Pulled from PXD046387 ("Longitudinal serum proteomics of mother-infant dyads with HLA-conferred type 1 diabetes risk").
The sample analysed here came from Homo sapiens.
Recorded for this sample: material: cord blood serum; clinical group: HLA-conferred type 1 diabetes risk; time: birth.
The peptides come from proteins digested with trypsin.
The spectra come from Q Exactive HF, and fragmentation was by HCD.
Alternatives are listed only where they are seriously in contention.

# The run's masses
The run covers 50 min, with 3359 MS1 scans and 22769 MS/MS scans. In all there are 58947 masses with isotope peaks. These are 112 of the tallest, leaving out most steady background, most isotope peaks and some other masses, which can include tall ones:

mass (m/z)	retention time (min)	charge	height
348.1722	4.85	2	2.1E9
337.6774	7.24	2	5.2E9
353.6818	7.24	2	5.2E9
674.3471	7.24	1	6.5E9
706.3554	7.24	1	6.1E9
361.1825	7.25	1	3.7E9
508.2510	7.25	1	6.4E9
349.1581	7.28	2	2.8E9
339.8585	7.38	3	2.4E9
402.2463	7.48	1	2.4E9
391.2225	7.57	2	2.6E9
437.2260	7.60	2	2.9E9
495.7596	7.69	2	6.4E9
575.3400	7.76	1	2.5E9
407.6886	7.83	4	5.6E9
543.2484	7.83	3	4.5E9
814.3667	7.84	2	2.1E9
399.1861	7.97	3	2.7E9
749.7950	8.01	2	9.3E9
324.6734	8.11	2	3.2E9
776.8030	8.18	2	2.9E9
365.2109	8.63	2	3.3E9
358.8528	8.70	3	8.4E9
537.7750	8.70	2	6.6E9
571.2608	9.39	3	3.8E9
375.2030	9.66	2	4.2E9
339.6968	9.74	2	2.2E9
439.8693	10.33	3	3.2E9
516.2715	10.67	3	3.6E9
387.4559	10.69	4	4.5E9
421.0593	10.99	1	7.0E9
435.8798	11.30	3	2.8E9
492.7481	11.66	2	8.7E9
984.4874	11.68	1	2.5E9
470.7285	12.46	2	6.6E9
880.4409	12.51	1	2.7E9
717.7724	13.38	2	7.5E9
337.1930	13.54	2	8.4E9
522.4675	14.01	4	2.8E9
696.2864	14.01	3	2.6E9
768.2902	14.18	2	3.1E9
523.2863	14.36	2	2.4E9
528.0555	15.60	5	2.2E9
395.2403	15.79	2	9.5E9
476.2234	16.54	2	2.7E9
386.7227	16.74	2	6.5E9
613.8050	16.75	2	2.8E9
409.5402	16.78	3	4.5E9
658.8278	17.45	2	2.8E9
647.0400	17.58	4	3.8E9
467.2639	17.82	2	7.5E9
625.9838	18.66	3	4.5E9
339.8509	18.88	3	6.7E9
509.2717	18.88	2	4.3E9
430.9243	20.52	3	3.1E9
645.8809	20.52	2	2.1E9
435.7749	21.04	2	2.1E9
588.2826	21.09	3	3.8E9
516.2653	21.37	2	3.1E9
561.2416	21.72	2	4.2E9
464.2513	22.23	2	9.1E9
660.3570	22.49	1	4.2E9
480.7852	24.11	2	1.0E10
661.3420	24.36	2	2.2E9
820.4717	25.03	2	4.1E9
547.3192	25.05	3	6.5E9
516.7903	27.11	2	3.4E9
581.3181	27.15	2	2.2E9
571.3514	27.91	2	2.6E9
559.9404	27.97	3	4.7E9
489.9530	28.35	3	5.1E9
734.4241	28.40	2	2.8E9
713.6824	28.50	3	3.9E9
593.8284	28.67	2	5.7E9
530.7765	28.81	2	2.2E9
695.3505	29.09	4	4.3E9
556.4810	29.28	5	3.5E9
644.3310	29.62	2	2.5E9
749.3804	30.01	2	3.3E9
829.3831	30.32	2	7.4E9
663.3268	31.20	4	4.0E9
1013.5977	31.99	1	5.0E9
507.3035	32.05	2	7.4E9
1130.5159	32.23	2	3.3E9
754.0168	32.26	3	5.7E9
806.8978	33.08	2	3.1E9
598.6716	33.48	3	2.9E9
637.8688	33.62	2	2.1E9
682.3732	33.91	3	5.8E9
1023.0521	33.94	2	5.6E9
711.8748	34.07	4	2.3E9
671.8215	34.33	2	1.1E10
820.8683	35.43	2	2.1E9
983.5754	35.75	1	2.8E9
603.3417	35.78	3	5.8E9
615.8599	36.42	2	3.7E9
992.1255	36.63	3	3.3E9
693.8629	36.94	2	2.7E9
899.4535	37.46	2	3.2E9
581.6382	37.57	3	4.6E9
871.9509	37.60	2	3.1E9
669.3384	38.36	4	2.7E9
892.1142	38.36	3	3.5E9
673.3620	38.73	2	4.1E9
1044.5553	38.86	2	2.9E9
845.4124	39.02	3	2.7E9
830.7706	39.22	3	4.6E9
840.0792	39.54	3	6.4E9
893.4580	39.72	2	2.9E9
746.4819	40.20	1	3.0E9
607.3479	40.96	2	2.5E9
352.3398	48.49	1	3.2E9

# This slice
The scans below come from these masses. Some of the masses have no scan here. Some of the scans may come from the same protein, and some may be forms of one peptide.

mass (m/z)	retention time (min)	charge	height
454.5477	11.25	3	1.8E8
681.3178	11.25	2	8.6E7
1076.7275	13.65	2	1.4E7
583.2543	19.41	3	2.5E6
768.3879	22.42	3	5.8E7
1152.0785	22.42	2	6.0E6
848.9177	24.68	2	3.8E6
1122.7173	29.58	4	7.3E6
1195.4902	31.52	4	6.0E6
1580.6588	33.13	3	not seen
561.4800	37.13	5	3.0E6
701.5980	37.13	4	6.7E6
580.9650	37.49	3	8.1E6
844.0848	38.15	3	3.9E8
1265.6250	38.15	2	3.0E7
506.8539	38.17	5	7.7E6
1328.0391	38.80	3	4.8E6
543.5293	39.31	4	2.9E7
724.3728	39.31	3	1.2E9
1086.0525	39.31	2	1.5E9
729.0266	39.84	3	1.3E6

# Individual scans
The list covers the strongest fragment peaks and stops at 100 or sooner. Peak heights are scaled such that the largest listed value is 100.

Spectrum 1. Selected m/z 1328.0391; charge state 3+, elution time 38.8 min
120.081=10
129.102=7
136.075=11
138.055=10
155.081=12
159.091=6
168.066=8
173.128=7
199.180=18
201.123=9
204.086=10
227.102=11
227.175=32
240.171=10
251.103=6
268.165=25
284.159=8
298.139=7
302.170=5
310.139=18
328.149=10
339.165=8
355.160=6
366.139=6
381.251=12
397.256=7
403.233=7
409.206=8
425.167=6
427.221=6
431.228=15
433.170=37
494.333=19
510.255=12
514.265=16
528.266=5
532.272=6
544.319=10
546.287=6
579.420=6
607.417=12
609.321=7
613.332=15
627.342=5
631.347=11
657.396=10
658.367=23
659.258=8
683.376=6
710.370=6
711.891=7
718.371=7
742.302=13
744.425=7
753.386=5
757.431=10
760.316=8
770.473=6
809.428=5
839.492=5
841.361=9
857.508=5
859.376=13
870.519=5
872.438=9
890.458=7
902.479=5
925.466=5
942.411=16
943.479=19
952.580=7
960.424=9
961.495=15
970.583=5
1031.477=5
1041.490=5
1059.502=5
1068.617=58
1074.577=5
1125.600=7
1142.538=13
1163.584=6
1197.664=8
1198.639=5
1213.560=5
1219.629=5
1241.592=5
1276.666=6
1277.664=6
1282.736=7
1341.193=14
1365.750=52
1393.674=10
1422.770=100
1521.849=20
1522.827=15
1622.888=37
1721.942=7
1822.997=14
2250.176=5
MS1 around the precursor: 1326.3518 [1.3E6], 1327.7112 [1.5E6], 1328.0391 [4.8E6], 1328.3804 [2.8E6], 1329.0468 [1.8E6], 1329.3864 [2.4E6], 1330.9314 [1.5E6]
Candidates:
1) LLLPGIYTVSATAPGYDPETVTVTVGPAEPTLVNFHLK as its M+1 isotope | 90%
Protein: Carboxypeptidase N catalytic chain (CPN1, P15169)
Ions assigned: 1422.77 is y13 | 1068.62 is y9 | 1365.75 is y12 | 1622.89 is y15 | 433.17 is internal-PGYD | 227.18 is b2 | 268.17 is internal-LPG | 658.37 is y5 | 1521.85 is y14 | 494.33 is b5 | 310.14 is internal-PET-H2O | 199.18 is a2 | 431.23 is internal-PGIY | 1341.19 is y25++ | 1823.00 is y17 | 155.08 is internal-PG | 381.25 is internal-LLPG | 607.42 is b6 | 136.08 is imm. Y | 227.10 is internal-PE | 631.35 is internal-PGIYTV | 120.08 is imm. F | 544.32 is y4 | 328.15 is internal-PET | 757.43 is y6 | 201.12 is internal-TV | 284.16 is internal-TVT-H2O | 1197.66 is y10 | 952.58 is b9-H2O | 1282.74 is b13-H2O | 711.89 is y13++ | 397.26 is y3 | 609.32 is internal-PAEPTL | 173.13 is internal-TV-CO | 298.14 is internal-PAE | 1721.94 is y16 | 129.10 is y1-H2O | 355.16 is internal-GPAE | 770.47 is b7 | 532.27 is internal-PGIYT | 579.42 is a6 | 683.38 is y12++ | 427.22 is internal-PETV | 528.27 is internal-PETVT | 302.17 is internal-TVT | 970.58 is b9 | 870.52 is y7

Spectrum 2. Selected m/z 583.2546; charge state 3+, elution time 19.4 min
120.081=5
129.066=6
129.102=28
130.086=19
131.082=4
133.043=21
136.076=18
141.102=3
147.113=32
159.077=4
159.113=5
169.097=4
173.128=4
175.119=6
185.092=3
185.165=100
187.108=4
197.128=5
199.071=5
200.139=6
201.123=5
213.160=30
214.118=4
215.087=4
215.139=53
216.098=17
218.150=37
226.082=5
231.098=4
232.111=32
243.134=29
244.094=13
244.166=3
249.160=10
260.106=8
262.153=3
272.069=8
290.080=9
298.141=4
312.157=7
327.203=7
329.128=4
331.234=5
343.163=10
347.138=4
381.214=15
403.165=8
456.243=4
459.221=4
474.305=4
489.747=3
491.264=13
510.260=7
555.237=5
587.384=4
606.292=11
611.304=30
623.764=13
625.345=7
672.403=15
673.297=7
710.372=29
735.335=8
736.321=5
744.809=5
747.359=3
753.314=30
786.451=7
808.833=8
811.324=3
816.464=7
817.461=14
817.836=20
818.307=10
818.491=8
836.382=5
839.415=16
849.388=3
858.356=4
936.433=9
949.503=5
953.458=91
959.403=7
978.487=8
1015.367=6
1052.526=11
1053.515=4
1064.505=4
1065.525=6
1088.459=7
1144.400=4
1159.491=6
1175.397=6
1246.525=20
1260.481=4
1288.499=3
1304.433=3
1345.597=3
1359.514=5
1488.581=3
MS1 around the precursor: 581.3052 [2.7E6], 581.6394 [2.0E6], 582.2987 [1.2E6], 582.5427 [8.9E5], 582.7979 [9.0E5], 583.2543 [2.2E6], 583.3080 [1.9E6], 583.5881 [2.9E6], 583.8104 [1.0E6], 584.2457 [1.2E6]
Candidates:
1) IEC[Carbamidomethyl]VSAETTEDC[Carbamidomethyl]IAK and a sodium ion in place of a proton (+21.982 Da), position not fixed by the fragments | 90%
Protein: Serotransferrin (TF, P02787)
Ions assigned: 215.14 is a2 | 218.15 is y2 | 147.11 is y1 | 753.31 is y13++ | 243.13 is b2 | 129.10 is y1-H2O | 133.04 is imm. C(cam) | 1246.53 is y11 | 817.84 is y14++ | 130.09 is y1-NH3 | 623.76 is y11++ | 491.26 is y4 | 606.29 is y5 | 808.83 is y14-H2O++ | 403.17 is b3 | 1088.46 is y9 | 673.30 is y12++ | 959.40 is y8 | 1159.49 is y10 | 200.14 is y2-H2O | 201.12 is y2-NH3 | 331.23 is y3 | 744.81 is y13-NH3++ | 329.13 is internal-C[Carbamidomethyl]VS-H2O | 347.14 is internal-C[Carbamidomethyl]VS | 858.36 is y7 | 1345.60 is y12

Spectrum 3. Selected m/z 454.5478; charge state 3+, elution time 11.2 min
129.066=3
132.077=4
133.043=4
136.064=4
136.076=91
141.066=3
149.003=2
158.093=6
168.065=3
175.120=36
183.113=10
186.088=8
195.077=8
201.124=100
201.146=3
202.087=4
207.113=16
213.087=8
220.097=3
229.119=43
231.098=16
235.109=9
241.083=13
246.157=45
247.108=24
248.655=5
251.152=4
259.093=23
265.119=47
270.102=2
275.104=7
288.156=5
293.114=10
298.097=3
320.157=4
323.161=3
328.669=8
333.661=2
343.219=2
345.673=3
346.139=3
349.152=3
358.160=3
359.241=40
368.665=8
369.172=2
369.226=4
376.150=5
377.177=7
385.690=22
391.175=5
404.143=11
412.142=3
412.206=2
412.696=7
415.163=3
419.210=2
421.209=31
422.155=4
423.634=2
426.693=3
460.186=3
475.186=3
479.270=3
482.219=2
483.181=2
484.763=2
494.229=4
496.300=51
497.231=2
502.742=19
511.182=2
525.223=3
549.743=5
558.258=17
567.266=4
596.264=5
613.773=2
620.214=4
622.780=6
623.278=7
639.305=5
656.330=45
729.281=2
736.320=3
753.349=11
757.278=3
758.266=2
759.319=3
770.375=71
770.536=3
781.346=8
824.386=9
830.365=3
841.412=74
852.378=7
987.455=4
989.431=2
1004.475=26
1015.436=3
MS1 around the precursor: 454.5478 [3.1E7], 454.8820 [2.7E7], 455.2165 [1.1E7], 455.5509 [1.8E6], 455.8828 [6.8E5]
Candidates:
1) VEEYANC[Carbamidomethyl]HLAR | 99%
Protein: Serotransferrin (TF, P02787)
Ions assigned: 201.12 is a2 | 136.08 is imm. Y | 841.41 is y7 | 770.38 is y6 | 496.30 is y4 | 265.12 is internal-EY-CO | 246.16 is y2 | 656.33 is y5 | 229.12 is b2 | 359.24 is y3 | 175.12 is y1 | 421.21 is y7++ | 1004.48 is y8 | 259.09 is internal-EE | 385.69 is y6++ | 502.74 is y8++ | 558.26 is y9-H2O++ | 207.11 is internal-YA-CO | 231.10 is internal-EE-CO | 241.08 is internal-EE-H2O | 753.35 is y6-NH3 | 404.14 is internal-EEY-H2O | 293.11 is internal-EY | 235.11 is internal-YA | 824.39 is y7-NH3 | 328.67 is y5++ | 186.09 is internal-AN | 412.70 is y7-NH3++ | 275.10 is internal-EY-H2O | 377.18 is y6-NH3++ | 623.28 is y10-H2O++ iso1 | 158.09 is y1-NH3 | 622.78 is y10-H2O++ | 639.31 is y5-NH3 | 248.66 is y4++ | 549.74 is b9-H2O++ | 422.16 is internal-EEY | 320.16 is y5-NH3++ | 494.23 is y8-NH3++ | 251.15 is internal-HL | 567.27 is y9++ | 133.04 is imm. C(cam) | 987.46 is y8-NH3 | 412.14 is internal-NC[Carbamidomethyl]H | 298.10 is internal-C[Carbamidomethyl]H | 479.27 is y4-NH3 | 358.16 is b3 | 525.22 is internal-NC[Carbamidomethyl]HL | 349.15 is internal-YAN | 270.10 is internal-C[Carbamidomethyl]H-CO | 483.18 is internal-ANC[Carbamidomethyl]H | 482.22 is internal-C[Carbamidomethyl]HLA

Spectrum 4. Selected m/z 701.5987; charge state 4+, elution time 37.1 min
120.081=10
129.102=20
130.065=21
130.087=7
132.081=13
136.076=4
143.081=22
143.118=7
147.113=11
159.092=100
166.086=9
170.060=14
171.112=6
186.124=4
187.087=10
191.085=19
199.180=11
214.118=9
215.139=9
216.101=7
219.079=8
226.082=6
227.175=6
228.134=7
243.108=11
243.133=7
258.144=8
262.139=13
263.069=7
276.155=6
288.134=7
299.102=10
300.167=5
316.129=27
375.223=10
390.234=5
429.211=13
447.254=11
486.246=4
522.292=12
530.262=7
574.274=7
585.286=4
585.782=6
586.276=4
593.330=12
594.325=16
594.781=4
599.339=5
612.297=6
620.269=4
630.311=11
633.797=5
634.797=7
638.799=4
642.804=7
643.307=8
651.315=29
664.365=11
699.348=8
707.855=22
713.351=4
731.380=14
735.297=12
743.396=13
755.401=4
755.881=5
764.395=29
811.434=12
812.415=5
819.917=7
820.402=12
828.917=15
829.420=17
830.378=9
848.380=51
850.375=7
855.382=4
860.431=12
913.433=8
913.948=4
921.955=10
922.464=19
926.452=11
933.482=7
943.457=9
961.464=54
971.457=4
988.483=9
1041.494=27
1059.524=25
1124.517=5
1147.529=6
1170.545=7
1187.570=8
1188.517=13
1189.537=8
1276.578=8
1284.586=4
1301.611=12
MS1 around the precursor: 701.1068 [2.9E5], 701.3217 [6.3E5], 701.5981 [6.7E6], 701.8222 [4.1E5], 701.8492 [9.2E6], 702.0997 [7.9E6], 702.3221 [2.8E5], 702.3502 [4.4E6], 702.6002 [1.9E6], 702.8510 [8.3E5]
Candidates:
1) SM[Oxidation]GGKE[Methyl]DLIWELLNQAQEHFGKDK | 45%
2) SM[Oxidation]GGK[Methyl]EDLIWELLNQAQEHFGKDK | 35%
3) SM[Oxidation]GGKED[Methyl]LIWELLNQAQEHFGKDK | 10%
The site of the modification is ambiguous.
Protein: Serotransferrin (TF, P02787)
Ions assigned for the leading candidate: 159.09 is imm. W | 961.46 is b9 | 848.38 is b8 | 764.40 is y13++ | 651.32 is y11++ | 316.13 is internal-WE | 1041.49 is y9-H2O | 1059.52 is y9 | 707.86 is y12++ | 129.10 is y1-H2O | 922.46 is y15++ iso1 | 829.42 is y14++ iso1 | 594.33 is y5 | 828.92 is y14++ | 731.38 is y6 | 429.21 is internal-IWE | 262.14 is y2 | 1301.61 is y11 | 735.30 is b7 | 860.43 is y7 | 820.40 is y14-NH3++ | 147.11 is y1 | 447.25 is y4 | 243.11 is internal-NQ | 199.18 is internal-LI-CO | 120.08 is imm. F | 921.96 is y15++ | 830.38 is b8-H2O | 988.48 is y8 | 215.14 is internal-EL-CO | 943.46 is b9-H2O | 913.43 is y15-NH3++ | 1187.57 is y10 | 1276.58 is b11 | 699.35 is y12-NH3++ | 643.31 is y11-NH3++ iso1 | 530.26 is y9++ | 243.13 is internal-EL | 642.80 is y11-NH3++ | 1170.55 is y10-NH3 | 228.13 is internal-LN | 130.09 is y1-NH3 | 819.92 is y14-H2O++ | 288.13 is internal-WE-CO | 574.27 is b10++ | 585.78 is y10-NH3++ | 1147.53 is b10 | 227.18 is internal-LI | 300.17 is internal-IW | 390.23 is y3 | 755.88 is y13-NH3++ | 585.29 is y10-H2O++ | 638.80 is b11++ | 1284.59 is y11-NH3 | 755.40 is y13-H2O++ | 971.46 is y8-NH3 | 620.27 is b6 | 186.12 is internal-GK

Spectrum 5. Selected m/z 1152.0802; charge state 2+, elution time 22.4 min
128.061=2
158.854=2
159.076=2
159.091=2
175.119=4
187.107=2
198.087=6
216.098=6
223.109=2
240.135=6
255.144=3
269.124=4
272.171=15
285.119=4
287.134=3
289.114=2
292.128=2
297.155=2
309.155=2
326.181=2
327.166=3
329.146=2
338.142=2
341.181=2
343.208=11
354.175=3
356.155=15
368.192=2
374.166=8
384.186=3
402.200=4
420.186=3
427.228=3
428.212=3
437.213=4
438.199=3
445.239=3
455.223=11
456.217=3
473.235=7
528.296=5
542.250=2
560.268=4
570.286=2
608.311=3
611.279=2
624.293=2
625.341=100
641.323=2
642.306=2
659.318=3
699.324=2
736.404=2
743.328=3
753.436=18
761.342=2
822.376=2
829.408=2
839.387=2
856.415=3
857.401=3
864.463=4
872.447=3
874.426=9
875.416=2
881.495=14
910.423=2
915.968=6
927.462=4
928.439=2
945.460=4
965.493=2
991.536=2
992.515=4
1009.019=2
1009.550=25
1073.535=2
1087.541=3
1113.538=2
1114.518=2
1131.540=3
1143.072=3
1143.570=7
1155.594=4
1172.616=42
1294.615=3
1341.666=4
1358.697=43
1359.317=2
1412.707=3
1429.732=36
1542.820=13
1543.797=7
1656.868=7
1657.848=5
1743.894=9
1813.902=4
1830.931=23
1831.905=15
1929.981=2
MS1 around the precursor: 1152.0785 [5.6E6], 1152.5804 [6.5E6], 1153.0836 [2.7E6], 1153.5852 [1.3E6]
Candidates:
1) ASQSVSSNLAWYQQKPGQAPR | 99%
Protein: Immunoglobulin kappa variable 3D-15 (IGKV3D-15, A0A087WSY6) (or a close relative)
Ions assigned: 625.34 is y6 | 1358.70 is y11 | 1172.62 is y10 | 1429.73 is y12 | 1009.55 is y9 | 1830.93 is y16 | 753.44 is y7 | 356.16 is b4-H2O | 272.17 is y2 | 881.50 is y8 | 1542.82 is y13 | 343.21 is y3 | 455.22 is b5-H2O | 1743.89 is y15 | 874.43 is b9 | 374.17 is b4 | 473.24 is b5 | 1656.87 is y14 | 1143.57 is prec-NH3++ | 198.09 is internal-SQ-H2O | 915.97 is y16++ | 216.10 is internal-SQ | 945.46 is b10 | 402.20 is internal-SQSV | 269.12 is b3-H2O | 175.12 is y1 | 927.46 is b10-H2O | 1813.90 is y16-NH3 | 992.52 is y9-NH3 | 1155.59 is y10-NH3 | 864.46 is y8-NH3 | 560.27 is b6 | 1341.67 is y11-NH3 | 354.18 is internal-PGQA | 445.24 is a5 | 287.13 is b3 | 608.31 is y6-NH3 | 1131.54 is b11 | 856.42 is b9-H2O | 255.14 is y2-NH3 | 857.40 is b9-NH3 | 1143.07 is prec-H2O++ | 1412.71 is y12-NH3 | 420.19 is internal-YQQ | 743.33 is b8-H2O | 872.45 is y15++ | 1294.62 is b12 | 1929.98 is y17 | 297.16 is internal-QAP | 1114.52 is b11-NH3 | 928.44 is b10-NH3 | 761.34 is b8 | 159.08 is b2 | 1009.02 is y18++ | 1113.54 is b11-H2O | 965.49 is y17++ | 326.18 is y3-NH3 | 187.11 is internal-SV | 159.09 is imm. W | 292.13 is internal-YQ | 736.40 is y7-NH3 | 289.11 is internal-SSN | 542.25 is b6-H2O

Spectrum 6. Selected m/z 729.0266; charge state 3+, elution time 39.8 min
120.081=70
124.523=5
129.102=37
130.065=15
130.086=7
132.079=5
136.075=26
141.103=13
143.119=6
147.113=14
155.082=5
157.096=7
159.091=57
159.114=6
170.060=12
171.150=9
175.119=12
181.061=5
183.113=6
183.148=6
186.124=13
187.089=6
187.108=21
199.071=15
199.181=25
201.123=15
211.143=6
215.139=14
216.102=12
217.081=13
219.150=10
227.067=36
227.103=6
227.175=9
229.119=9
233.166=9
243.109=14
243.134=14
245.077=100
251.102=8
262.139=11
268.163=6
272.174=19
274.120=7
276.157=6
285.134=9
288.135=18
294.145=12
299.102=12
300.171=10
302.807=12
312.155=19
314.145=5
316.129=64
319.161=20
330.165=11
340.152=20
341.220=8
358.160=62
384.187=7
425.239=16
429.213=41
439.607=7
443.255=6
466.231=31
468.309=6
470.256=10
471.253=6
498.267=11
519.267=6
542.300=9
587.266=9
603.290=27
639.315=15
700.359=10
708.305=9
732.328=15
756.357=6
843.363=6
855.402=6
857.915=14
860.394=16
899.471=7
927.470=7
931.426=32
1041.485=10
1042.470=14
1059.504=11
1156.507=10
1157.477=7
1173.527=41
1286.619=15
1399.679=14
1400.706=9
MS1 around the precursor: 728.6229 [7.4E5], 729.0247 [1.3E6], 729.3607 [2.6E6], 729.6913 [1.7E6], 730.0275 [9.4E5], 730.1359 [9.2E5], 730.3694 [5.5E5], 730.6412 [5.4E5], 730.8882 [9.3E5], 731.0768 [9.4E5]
Candidates:
1) EDLIWELLNQAQEHFGKD | 99%
Protein: Serotransferrin (TF, P02787)
Ions assigned: 245.08 is b2 | 120.08 is imm. F | 316.13 is internal-WE | 358.16 is b3 | 159.09 is imm. W | 429.21 is internal-IWE | 1173.53 is y10 | 227.07 is b2-H2O | 931.43 is y8 | 466.23 is y4 | 603.29 is y5 | 199.18 is internal-LI-CO | 340.15 is b3-H2O | 319.16 is y3 | 272.17 is internal-IW-CO | 288.14 is internal-WE-CO | 860.39 is y7 | 639.32 is b5-H2O | 732.33 is y6 | 1286.62 is y11 | 201.12 is internal-DL-CO | 1042.47 is y9-NH3 | 857.92 is y14++ | 243.11 is internal-NQ | 215.14 is internal-EL-CO | 1399.68 is y12 | 243.13 is internal-EL | 217.08 is a2 | 186.12 is internal-GK | 330.17 is a3 | 1059.50 is y9 | 262.14 is y2 | 1156.51 is y10-NH3 | 300.17 is internal-IW | 700.36 is y12++ | 1041.49 is y9-H2O | 227.18 is internal-LI | 542.30 is internal-LIWE | 229.12 is internal-DL | 285.13 is internal-HF | 587.27 is y10++ | 341.22 is internal-LLN | 756.36 is y13-NH3++ | 471.25 is b4 | 843.36 is y7-NH3 | 314.15 is internal-NQA

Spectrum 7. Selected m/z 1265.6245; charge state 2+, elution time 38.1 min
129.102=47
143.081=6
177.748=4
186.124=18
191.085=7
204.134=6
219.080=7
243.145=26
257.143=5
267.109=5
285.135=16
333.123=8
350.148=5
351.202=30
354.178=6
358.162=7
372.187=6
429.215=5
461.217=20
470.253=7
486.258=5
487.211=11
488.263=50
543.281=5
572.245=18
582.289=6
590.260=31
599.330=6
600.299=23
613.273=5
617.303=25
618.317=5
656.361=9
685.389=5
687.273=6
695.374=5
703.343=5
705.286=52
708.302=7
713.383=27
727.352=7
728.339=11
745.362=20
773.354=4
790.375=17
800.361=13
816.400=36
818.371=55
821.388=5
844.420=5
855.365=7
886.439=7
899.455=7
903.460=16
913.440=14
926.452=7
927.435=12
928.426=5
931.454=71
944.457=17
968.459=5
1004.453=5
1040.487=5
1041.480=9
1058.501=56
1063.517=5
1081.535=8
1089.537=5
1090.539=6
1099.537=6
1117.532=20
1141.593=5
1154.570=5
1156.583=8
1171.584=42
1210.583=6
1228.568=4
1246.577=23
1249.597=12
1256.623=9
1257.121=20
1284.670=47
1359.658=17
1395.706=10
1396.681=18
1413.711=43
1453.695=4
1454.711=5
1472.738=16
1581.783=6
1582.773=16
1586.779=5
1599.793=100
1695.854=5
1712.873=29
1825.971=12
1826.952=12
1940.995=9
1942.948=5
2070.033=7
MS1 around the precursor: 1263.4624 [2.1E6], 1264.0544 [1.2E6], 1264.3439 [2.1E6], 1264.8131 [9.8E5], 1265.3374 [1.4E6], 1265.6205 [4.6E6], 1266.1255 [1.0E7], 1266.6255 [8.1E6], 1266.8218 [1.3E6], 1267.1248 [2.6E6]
Candidates:
1) SMGGKEDLIWELLNQAQEHFGK | 99%
Protein: Serotransferrin (TF, P02787)
Ions assigned: 1599.79 is y13 | 931.45 is b9 | 1058.50 is y9 | 818.37 is b8 | 705.29 is b7 | 488.26 is y4 | 129.10 is y1-H2O | 1284.67 is y11 | 1413.71 is y12 | 1171.58 is y10 | 816.40 is y7 | 590.26 is b6 | 351.20 is y3 | 1712.87 is y14 | 243.15 is internal-GGK | 617.30 is y5 | 1246.58 is b11 | 461.22 is b5 | 1257.12 is prec-H2O++ iso1 | 1117.53 is b10 | 745.36 is y6 | 186.12 is y2-H2O | 572.25 is b6-H2O | 1396.68 is y12-NH3 | 944.46 is y8 | 790.38 is a8 | 1359.66 is b12 | 1472.74 is b13 | 285.14 is internal-HF | 1582.77 is y13-NH3 | 903.46 is a9 | 913.44 is b9-H2O | 800.36 is b8-H2O | 927.44 is y8-NH3 | 1825.97 is y15 | 728.34 is y6-NH3 | 1395.71 is y12-H2O | 1941.00 is y16 | 1041.48 is y9-NH3 | 1256.62 is prec-H2O++ | 1156.58 is y20++ | 333.12 is b4 | 470.25 is y4-H2O | 358.16 is internal-EDL | 191.09 is a2 | 727.35 is y6-H2O | 2070.03 is y17 | 926.45 is y8-H2O | 219.08 is b2 | 204.13 is y2 | 1581.78 is y13-H2O | 1090.54 is a10 iso1 | 372.19 is internal-GGKE | 687.27 is b7-H2O | 267.11 is internal-EH | 1695.85 is y14-NH3 | 1089.54 is a10 | 429.22 is internal-IWE | 486.26 is internal-KEDL | 1040.49 is y9-H2O | 1586.78 is b14 | 1228.57 is b11-H2O

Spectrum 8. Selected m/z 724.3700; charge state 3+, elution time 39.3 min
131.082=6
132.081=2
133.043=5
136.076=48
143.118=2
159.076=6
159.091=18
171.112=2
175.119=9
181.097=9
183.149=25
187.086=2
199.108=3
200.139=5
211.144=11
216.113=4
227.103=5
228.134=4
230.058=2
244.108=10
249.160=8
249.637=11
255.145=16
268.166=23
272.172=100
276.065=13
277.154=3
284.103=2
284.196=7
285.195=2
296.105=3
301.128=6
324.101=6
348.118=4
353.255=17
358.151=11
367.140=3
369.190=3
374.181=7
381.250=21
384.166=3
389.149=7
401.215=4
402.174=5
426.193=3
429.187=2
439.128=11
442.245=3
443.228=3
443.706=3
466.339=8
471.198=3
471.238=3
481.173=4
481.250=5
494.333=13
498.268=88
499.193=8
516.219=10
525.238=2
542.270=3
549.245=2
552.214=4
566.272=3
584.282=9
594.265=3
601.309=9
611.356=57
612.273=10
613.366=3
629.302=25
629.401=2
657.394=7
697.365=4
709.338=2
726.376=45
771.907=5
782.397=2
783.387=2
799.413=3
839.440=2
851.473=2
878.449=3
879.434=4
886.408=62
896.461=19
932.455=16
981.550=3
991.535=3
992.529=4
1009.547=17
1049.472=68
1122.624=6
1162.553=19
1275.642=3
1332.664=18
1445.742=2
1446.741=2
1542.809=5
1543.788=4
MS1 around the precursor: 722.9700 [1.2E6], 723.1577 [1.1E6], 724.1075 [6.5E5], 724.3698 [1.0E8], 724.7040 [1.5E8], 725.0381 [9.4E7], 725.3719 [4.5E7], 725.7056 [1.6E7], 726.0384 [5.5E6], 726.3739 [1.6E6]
Candidates:
1) SAGWNIPIGLLYC[Carbamidomethyl]DLPEPR | 99%
Protein: Serotransferrin (TF, P02787)
Ions assigned: 272.17 is y2 | 498.27 is y4 | 1049.47 is y8 | 886.41 is y7 | 611.36 is y5 | 136.08 is imm. Y | 726.38 is y6 | 183.15 is internal-IP-CO | 629.30 is b6 | 268.17 is internal-PIG | 381.25 is internal-IPIG | 1162.55 is y9 | 896.46 is b9 | 159.09 is imm. W | 1332.66 is y11 | 1009.55 is b10 | 255.15 is y2-NH3 | 276.07 is internal-C[Carbamidomethyl]D | 494.33 is internal-PIGLL | 439.13 is internal-YC[Carbamidomethyl]D | 358.15 is internal-GWN | 211.14 is internal-IP | 249.64 is y4++ | 516.22 is b5 | 244.11 is internal-GW | 612.27 is b6-NH3 | 175.12 is y1 | 601.31 is a6 | 249.16 is internal-LY-CO | 499.19 is b5-NH3 | 374.18 is a4 | 389.15 is internal-C[Carbamidomethyl]DL | 284.20 is internal-IGL | 657.39 is internal-PIGLLY | 131.08 is a2 | 1122.62 is b11 | 324.10 is internal-YC[Carbamidomethyl] | 159.08 is b2 | 301.13 is internal-WN | 133.04 is imm. C(cam) | 402.17 is b4 | 771.91 is y13++ | 227.10 is internal-PE | 200.14 is internal-NI-CO | 1542.81 is y13 | 216.11 is internal-GW-CO | 879.43 is b9-NH3 | 228.13 is internal-NI | 992.53 is b10-NH3 | 401.22 is y3 | 552.21 is internal-LYC[Carbamidomethyl]D | 1275.64 is y10 | 199.11 is internal-PE-CO | 443.71 is y7++ | 471.24 is internal-GWNI | 878.45 is b9-H2O | 296.11 is internal-YC[Carbamidomethyl]-CO | 981.55 is a10 | 384.17 is b4-H2O | 991.54 is b10-H2O | 277.15 is internal-LY | 839.44 is b8 | 143.12 is internal-IG-CO | 429.19 is internal-AGWN | 171.11 is internal-IG | 525.24 is y8++ | 709.34 is b7-NH3

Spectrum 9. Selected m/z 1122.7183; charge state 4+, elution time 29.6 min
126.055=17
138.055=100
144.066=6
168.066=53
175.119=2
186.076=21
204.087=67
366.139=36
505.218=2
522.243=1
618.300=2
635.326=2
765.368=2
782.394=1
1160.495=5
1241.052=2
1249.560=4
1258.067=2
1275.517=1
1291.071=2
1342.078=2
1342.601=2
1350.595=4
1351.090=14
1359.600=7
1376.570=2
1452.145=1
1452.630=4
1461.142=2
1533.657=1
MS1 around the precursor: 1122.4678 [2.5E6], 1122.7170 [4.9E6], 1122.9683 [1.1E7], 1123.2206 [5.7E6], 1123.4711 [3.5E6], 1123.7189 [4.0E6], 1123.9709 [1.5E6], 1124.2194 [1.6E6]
Candidates:
1) QQQHLFGSNVTDC[Carbamidomethyl]SGNFC[Carbamidomethyl]LFR with an N-glycan of about 1972 Da, composition not settled, taking the precursor as the M+1 isotope peak | 90%
Protein: Serotransferrin (TF, P02787)
Ions assigned: 138.06 is HexNAc fragment | 204.09 is HexNAc | 168.07 is HexNAc-2H2O | 366.14 is HexHexNAc | 186.08 is HexNAc-H2O | 1359.60 is Y1++ | 144.07 is HexNAc fragment | 1160.50 is y9 | 1461.14 is Y2++ | 618.30 is b5-NH3 | 1376.57 is y11 | 1258.07 is Y0++ | 635.33 is b5 | 175.12 is y1 | 505.22 is b4-NH3 | 765.37 is b6-NH3 | 782.39 is b6 | 1275.52 is y10 | 522.24 is b4

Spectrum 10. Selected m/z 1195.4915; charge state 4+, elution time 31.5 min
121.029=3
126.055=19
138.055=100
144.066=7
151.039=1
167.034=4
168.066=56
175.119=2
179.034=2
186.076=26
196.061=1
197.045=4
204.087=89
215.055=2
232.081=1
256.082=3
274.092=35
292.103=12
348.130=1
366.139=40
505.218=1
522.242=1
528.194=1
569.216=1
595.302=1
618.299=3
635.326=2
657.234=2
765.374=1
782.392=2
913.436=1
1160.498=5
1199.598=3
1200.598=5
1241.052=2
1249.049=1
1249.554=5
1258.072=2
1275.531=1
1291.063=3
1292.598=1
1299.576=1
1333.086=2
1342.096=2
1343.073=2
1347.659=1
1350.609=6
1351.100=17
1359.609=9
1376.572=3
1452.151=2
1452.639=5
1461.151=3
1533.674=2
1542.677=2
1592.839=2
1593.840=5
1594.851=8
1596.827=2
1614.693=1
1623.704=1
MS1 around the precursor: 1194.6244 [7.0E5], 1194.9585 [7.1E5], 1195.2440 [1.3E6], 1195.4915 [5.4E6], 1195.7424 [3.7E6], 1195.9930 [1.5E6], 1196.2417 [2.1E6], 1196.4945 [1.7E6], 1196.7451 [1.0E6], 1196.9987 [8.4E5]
Candidates:
1) QQQHLFGSNVTDC[Carbamidomethyl]SGNFC[Carbamidomethyl]LFR carrying about 2264 Da of N-glycan of unsettled composition | 90%
Protein: Serotransferrin (TF, P02787)
Ions assigned: 138.06 is HexNAc fragment | 204.09 is HexNAc | 168.07 is HexNAc-2H2O | 366.14 is HexHexNAc | 186.08 is HexNAc-H2O | 1359.61 is Y1++ | 144.07 is HexNAc fragment | 1160.50 is y9 | 1376.57 is y11 | 1461.15 is Y2++ | 618.30 is b5-NH3 | 175.12 is y1 | 782.39 is b6 | 635.33 is b5 | 1258.07 is Y0++ | 505.22 is b4-NH3 | 1275.53 is y10 | 765.37 is b6-NH3 | 913.44 is y7 | 595.30 is y4 | 528.19 is Hex2HexNAc | 522.24 is b4

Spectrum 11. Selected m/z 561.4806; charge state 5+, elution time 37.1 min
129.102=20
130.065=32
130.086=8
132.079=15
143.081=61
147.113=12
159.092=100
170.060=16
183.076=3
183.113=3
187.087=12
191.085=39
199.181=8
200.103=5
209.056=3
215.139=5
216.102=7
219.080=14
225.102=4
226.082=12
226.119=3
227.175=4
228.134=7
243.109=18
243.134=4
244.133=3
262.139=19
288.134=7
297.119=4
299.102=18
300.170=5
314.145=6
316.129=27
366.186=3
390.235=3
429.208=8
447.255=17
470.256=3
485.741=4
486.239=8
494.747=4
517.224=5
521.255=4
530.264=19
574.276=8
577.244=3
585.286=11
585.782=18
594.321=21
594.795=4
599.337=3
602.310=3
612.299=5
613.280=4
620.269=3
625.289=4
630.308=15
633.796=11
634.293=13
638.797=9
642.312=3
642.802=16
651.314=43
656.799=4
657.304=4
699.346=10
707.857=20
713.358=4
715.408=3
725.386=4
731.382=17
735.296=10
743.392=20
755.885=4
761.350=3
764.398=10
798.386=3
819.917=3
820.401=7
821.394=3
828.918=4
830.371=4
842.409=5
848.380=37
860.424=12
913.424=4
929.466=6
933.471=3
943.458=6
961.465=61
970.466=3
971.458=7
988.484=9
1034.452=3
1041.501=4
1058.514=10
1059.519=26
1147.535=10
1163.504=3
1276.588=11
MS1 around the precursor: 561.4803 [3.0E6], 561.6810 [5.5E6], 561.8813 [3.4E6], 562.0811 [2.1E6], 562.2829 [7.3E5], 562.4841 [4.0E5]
Candidates:
1) SM[Oxidation]GGKE[Methyl]DLIWELLNQAQEHFGKDK | 45%
2) SM[Oxidation]GGK[Methyl]EDLIWELLNQAQEHFGKDK | 35%
3) SM[Oxidation]GGKED[Methyl]LIWELLNQAQEHFGKDK | 5%
The site of the modification is ambiguous.
Protein: Serotransferrin (TF, P02787)
Ions assigned for the leading candidate: 159.09 is imm. W | 961.47 is b9 | 651.31 is y11++ | 848.38 is b8 | 316.13 is internal-WE | 1059.52 is y9 | 594.32 is y5 | 707.86 is y12++ | 129.10 is y1-H2O | 262.14 is y2 | 530.26 is y9++ | 585.78 is y10-NH3++ | 243.11 is internal-NQ | 447.26 is y4 | 731.38 is y6 | 642.80 is y11-NH3++ | 860.42 is y7 | 147.11 is y1 | 1276.59 is b11 | 585.29 is y10-H2O++ | 1147.54 is b10 | 699.35 is y12-NH3++ | 735.30 is b7 | 764.40 is y13++ | 988.48 is y8 | 638.80 is b11++ | 574.28 is b10++ | 130.09 is y1-NH3 | 199.18 is internal-LI-CO | 228.13 is internal-LN | 971.46 is y8-NH3 | 288.13 is internal-WE-CO | 820.40 is y14-NH3++ | 314.15 is internal-NQA | 943.46 is b9-H2O | 842.41 is y7-H2O | 215.14 is internal-EL-CO | 200.10 is internal-QA | 300.17 is internal-IW | 1041.50 is y9-H2O | 755.89 is y13-NH3++ | 485.74 is y8-H2O++ | 828.92 is y14++ | 494.75 is y8++ | 830.37 is b8-H2O | 243.13 is internal-EL | 521.26 is y9-H2O++ | 227.18 is internal-LI | 642.31 is y11-H2O++ | 970.47 is y8-H2O | 390.24 is y3 | 819.92 is y14-H2O++ | 620.27 is b6 | 933.47 is a9

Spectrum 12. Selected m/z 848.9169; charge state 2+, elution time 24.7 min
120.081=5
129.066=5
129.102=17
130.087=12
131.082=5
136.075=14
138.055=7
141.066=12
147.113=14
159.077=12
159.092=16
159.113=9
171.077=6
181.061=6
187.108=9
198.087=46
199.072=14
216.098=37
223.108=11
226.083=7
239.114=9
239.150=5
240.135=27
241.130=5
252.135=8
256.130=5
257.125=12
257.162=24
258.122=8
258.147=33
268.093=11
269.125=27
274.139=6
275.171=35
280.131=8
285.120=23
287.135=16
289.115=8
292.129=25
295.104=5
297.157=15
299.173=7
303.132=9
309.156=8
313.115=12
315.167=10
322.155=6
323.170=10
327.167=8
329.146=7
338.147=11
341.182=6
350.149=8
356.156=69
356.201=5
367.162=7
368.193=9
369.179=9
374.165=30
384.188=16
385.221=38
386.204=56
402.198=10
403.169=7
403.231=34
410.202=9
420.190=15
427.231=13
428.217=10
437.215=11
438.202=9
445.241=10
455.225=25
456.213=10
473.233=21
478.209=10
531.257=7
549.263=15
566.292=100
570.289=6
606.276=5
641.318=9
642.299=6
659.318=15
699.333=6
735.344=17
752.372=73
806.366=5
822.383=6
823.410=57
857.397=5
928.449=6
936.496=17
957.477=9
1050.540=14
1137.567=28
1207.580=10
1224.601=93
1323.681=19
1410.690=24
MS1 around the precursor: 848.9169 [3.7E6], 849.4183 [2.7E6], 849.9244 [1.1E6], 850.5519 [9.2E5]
Relative to scan 5, this peptide measures about 606.33 Da lighter. Shared peaks include that scan's b2, b3, b4 and b5. Moved by the same mass: that scan's y7 to 147.11 (y1 here), y8 to 275.17 (y2 here), y9 to 403.23 (y3 here), y10 to 566.29 (y4 here), y11 to 752.37 (y5 here).
Candidates:
1) ASQSVSSNLAWYQQK | 99%
Protein: Immunoglobulin kappa variable 3D-15 (IGKV3D-15, A0A087WSY6) (or a close relative)
Ions assigned: 566.29 is y4 | 1224.60 is y10 | 752.37 is y5 | 356.16 is b4-H2O | 823.41 is y6 | 386.20 is y3-NH3 | 198.09 is internal-SQ-H2O | 385.22 is y3-H2O | 216.10 is internal-SQ | 275.17 is y2 | 403.23 is y3 | 258.15 is y2-NH3 | 374.17 is b4 | 1137.57 is y9 | 269.13 is b3-H2O | 455.23 is b5-H2O | 292.13 is internal-YQ | 1410.69 is y12 | 257.16 is y2-H2O | 285.12 is internal-SQS-H2O | 473.23 is b5 | 1323.68 is y11 | 936.50 is y7 | 129.10 is y1-H2O | 735.34 is y5-NH3 | 159.09 is imm. W | 287.14 is b3 | 297.16 is internal-QSV-H2O | 549.26 is y4-NH3 | 420.19 is internal-YQQ | 147.11 is y1 | 1050.54 is y8 | 136.08 is imm. Y | 257.13 is internal-QQ | 159.08 is b2 | 130.09 is y1-NH3 | 141.07 is b2-H2O | 1207.58 is y10-NH3 | 315.17 is internal-QSV | 402.20 is internal-SQSV | 456.21 is b5-NH3 | 445.24 is a5 | 478.21 is internal-WYQ | 187.11 is internal-SV | 159.11 is internal-SV-CO | 303.13 is internal-SQS | 289.12 is internal-SSN | 350.15 is internal-WY | 258.12 is internal-AW | 299.17 is internal-NLA | 928.45 is b10-NH3 | 274.14 is internal-SVS | 322.16 is internal-WY-CO | 256.13 is internal-SVS-H2O | 131.08 is a2 | 857.40 is b9-NH3

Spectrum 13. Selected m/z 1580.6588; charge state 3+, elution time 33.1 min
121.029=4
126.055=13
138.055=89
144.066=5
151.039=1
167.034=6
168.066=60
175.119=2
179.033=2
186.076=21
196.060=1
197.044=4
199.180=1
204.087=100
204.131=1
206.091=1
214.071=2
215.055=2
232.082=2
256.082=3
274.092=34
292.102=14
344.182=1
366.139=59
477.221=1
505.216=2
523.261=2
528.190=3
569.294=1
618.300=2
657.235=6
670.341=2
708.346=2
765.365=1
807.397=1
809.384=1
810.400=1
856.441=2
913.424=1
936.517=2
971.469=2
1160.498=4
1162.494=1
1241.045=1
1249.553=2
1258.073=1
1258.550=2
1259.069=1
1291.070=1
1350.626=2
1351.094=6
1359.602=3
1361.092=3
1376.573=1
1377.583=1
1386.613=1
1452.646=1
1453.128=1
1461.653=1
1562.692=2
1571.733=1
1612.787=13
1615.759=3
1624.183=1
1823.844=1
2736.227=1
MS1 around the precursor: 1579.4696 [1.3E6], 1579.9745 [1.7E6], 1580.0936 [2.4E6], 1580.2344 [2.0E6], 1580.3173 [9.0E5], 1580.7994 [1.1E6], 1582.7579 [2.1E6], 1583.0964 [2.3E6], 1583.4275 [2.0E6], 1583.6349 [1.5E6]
Candidates:
1) QQQHLFGSNVTDC[Carbamidomethyl]SGNFC[Carbamidomethyl]LFR plus an N-glycan near 2223 Da; its composition is open, taking the precursor as the M+2 isotope peak | 90%
Protein: Serotransferrin (TF, P02787)
Ions assigned: 204.09 is HexNAc | 138.06 is HexNAc fragment | 168.07 is HexNAc-2H2O | 366.14 is HexHexNAc | 186.08 is HexNAc-H2O | 144.07 is HexNAc fragment | 1160.50 is y9 | 1359.60 is Y1++ | 528.19 is Hex2HexNAc | 175.12 is y1 | 505.22 is b4-NH3 | 618.30 is b5-NH3 | 1377.58 is y11 iso1 | 1162.49 is b20-NH3++ | 1376.57 is y11 | 765.37 is b6-NH3 | 913.42 is y7 | 1258.07 is Y0++

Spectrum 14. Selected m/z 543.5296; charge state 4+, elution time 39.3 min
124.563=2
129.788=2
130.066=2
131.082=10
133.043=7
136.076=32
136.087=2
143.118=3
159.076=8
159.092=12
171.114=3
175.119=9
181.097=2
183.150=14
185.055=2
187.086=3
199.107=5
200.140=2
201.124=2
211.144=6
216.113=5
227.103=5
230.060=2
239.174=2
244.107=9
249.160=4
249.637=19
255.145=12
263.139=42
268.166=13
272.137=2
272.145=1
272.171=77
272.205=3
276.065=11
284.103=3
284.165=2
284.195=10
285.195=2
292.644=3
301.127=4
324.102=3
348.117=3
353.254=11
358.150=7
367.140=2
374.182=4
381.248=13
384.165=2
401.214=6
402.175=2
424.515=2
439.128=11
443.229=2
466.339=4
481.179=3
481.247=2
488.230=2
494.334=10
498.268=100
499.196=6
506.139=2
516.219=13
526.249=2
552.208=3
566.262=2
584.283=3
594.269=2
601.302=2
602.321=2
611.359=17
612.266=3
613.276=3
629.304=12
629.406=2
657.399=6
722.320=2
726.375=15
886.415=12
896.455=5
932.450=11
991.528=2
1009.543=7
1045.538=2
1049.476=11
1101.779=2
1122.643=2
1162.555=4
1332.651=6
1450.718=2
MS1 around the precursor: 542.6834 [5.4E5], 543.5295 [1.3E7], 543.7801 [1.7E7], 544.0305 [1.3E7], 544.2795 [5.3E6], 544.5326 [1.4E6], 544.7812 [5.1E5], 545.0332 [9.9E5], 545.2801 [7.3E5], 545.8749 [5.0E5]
Same neutral mass as scan 8, in a different charge state and at about the same time. The peaks in common include that scan's y4, y4++, y5, y6, y7, y8, y9 and y11.
Candidates:
1) SAGWNIPIGLLYC[Carbamidomethyl]DLPEPR | 99%
Protein: Serotransferrin (TF, P02787)
Ions assigned: 498.27 is y4 | 272.17 is y2 | 136.08 is imm. Y | 249.64 is y4++ | 611.36 is y5 | 726.38 is y6 | 183.15 is internal-IP-CO | 381.25 is internal-IPIG | 516.22 is b5 | 268.17 is internal-PIG | 255.15 is y2-NH3 | 629.30 is b6 | 886.42 is y7 | 159.09 is imm. W | 439.13 is internal-YC[Carbamidomethyl]D | 1049.48 is y8 | 276.07 is internal-C[Carbamidomethyl]D | 131.08 is a2 | 284.20 is internal-IGL | 494.33 is internal-PIGLL | 175.12 is y1 | 244.11 is internal-GW | 159.08 is b2 | 358.15 is internal-GWN | 133.04 is imm. C(cam) | 1009.54 is b10 | 211.14 is internal-IP | 401.21 is y3 | 499.20 is b5-NH3 | 657.40 is internal-PIGLLY | 1332.65 is y11 | 227.10 is internal-PE | 896.46 is b9 | 199.11 is internal-PE-CO | 216.11 is internal-GW-CO | 374.18 is a4 | 301.13 is internal-WN | 1162.56 is y9 | 171.11 is internal-IG | 324.10 is internal-YC[Carbamidomethyl] | 143.12 is internal-IG-CO | 612.27 is b6-NH3 | 552.21 is internal-LYC[Carbamidomethyl]D | 402.18 is b4 | 991.53 is b10-H2O | 384.17 is b4-H2O | 481.25 is y4-NH3 | 1122.64 is b11

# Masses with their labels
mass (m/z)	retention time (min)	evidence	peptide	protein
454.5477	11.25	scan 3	VEEYANC[Carbamidomethyl]HLAR	TF
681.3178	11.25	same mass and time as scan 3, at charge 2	VEEYANC[Carbamidomethyl]HLAR	TF
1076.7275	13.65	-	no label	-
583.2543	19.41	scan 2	IEC[Carbamidomethyl]VSAETTEDC[Carbamidomethyl]IAK + a sodium ion in place of a proton (+21.982 Da) (site open)	TF
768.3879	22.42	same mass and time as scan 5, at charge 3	ASQSVSSNLAWYQQKPGQAPR	IGKV3D-15 (or a close relative)
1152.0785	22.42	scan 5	ASQSVSSNLAWYQQKPGQAPR	IGKV3D-15 (or a close relative)
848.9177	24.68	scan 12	ASQSVSSNLAWYQQK	IGKV3D-15 (or a close relative)
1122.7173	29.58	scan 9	QQQHLFGSNVTDC[Carbamidomethyl]SGNFC[Carbamidomethyl]LFR carrying about 1972 Da of N-glycan of unsettled composition, taking the precursor as the M+1 isotope peak	TF
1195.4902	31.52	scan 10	QQQHLFGSNVTDC[Carbamidomethyl]SGNFC[Carbamidomethyl]LFR, glycosylated (about 2264 Da of glycan, composition uncertain)	TF
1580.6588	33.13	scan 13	QQQHLFGSNVTDC[Carbamidomethyl]SGNFC[Carbamidomethyl]LFR carrying about 2223 Da of N-glycan of unsettled composition, taking the precursor as the M+2 isotope peak	TF
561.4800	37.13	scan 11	SM[Oxidation]GGKE[Methyl]DLIWELLNQAQEHFGKDK (site uncertain)	TF
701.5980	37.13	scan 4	SM[Oxidation]GGKE[Methyl]DLIWELLNQAQEHFGKDK (site uncertain)	TF
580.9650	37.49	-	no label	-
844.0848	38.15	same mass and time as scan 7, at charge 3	SMGGKEDLIWELLNQAQEHFGK	TF
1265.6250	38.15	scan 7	SMGGKEDLIWELLNQAQEHFGK	TF
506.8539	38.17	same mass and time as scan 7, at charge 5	SMGGKEDLIWELLNQAQEHFGK	TF
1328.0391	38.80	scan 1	LLLPGIYTVSATAPGYDPETVTVTVGPAEPTLVNFHLK as its M+1 isotope	CPN1
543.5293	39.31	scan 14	SAGWNIPIGLLYC[Carbamidomethyl]DLPEPR	TF
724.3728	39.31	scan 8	SAGWNIPIGLLYC[Carbamidomethyl]DLPEPR	TF
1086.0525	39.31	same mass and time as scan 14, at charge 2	SAGWNIPIGLLYC[Carbamidomethyl]DLPEPR	TF
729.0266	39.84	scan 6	EDLIWELLNQAQEHFGKD	TF

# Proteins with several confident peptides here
- Scans 2, 3, 4, 6, 7, 8, 9, 10, 11, 13 and 14: 7 peptides of Serotransferrin (TF, P02787). These scans cover residues 144-162, 274-297, 385-399, 590-600 and 622-642 of its 698 residues.
- Scans 5 and 12: 2 peptides of Immunoglobulin kappa variable 3D-15 (IGKV3D-15, A0A087WSY6). These scans cover residues 45-65 of its 115 residues. Each could also come from a close relative.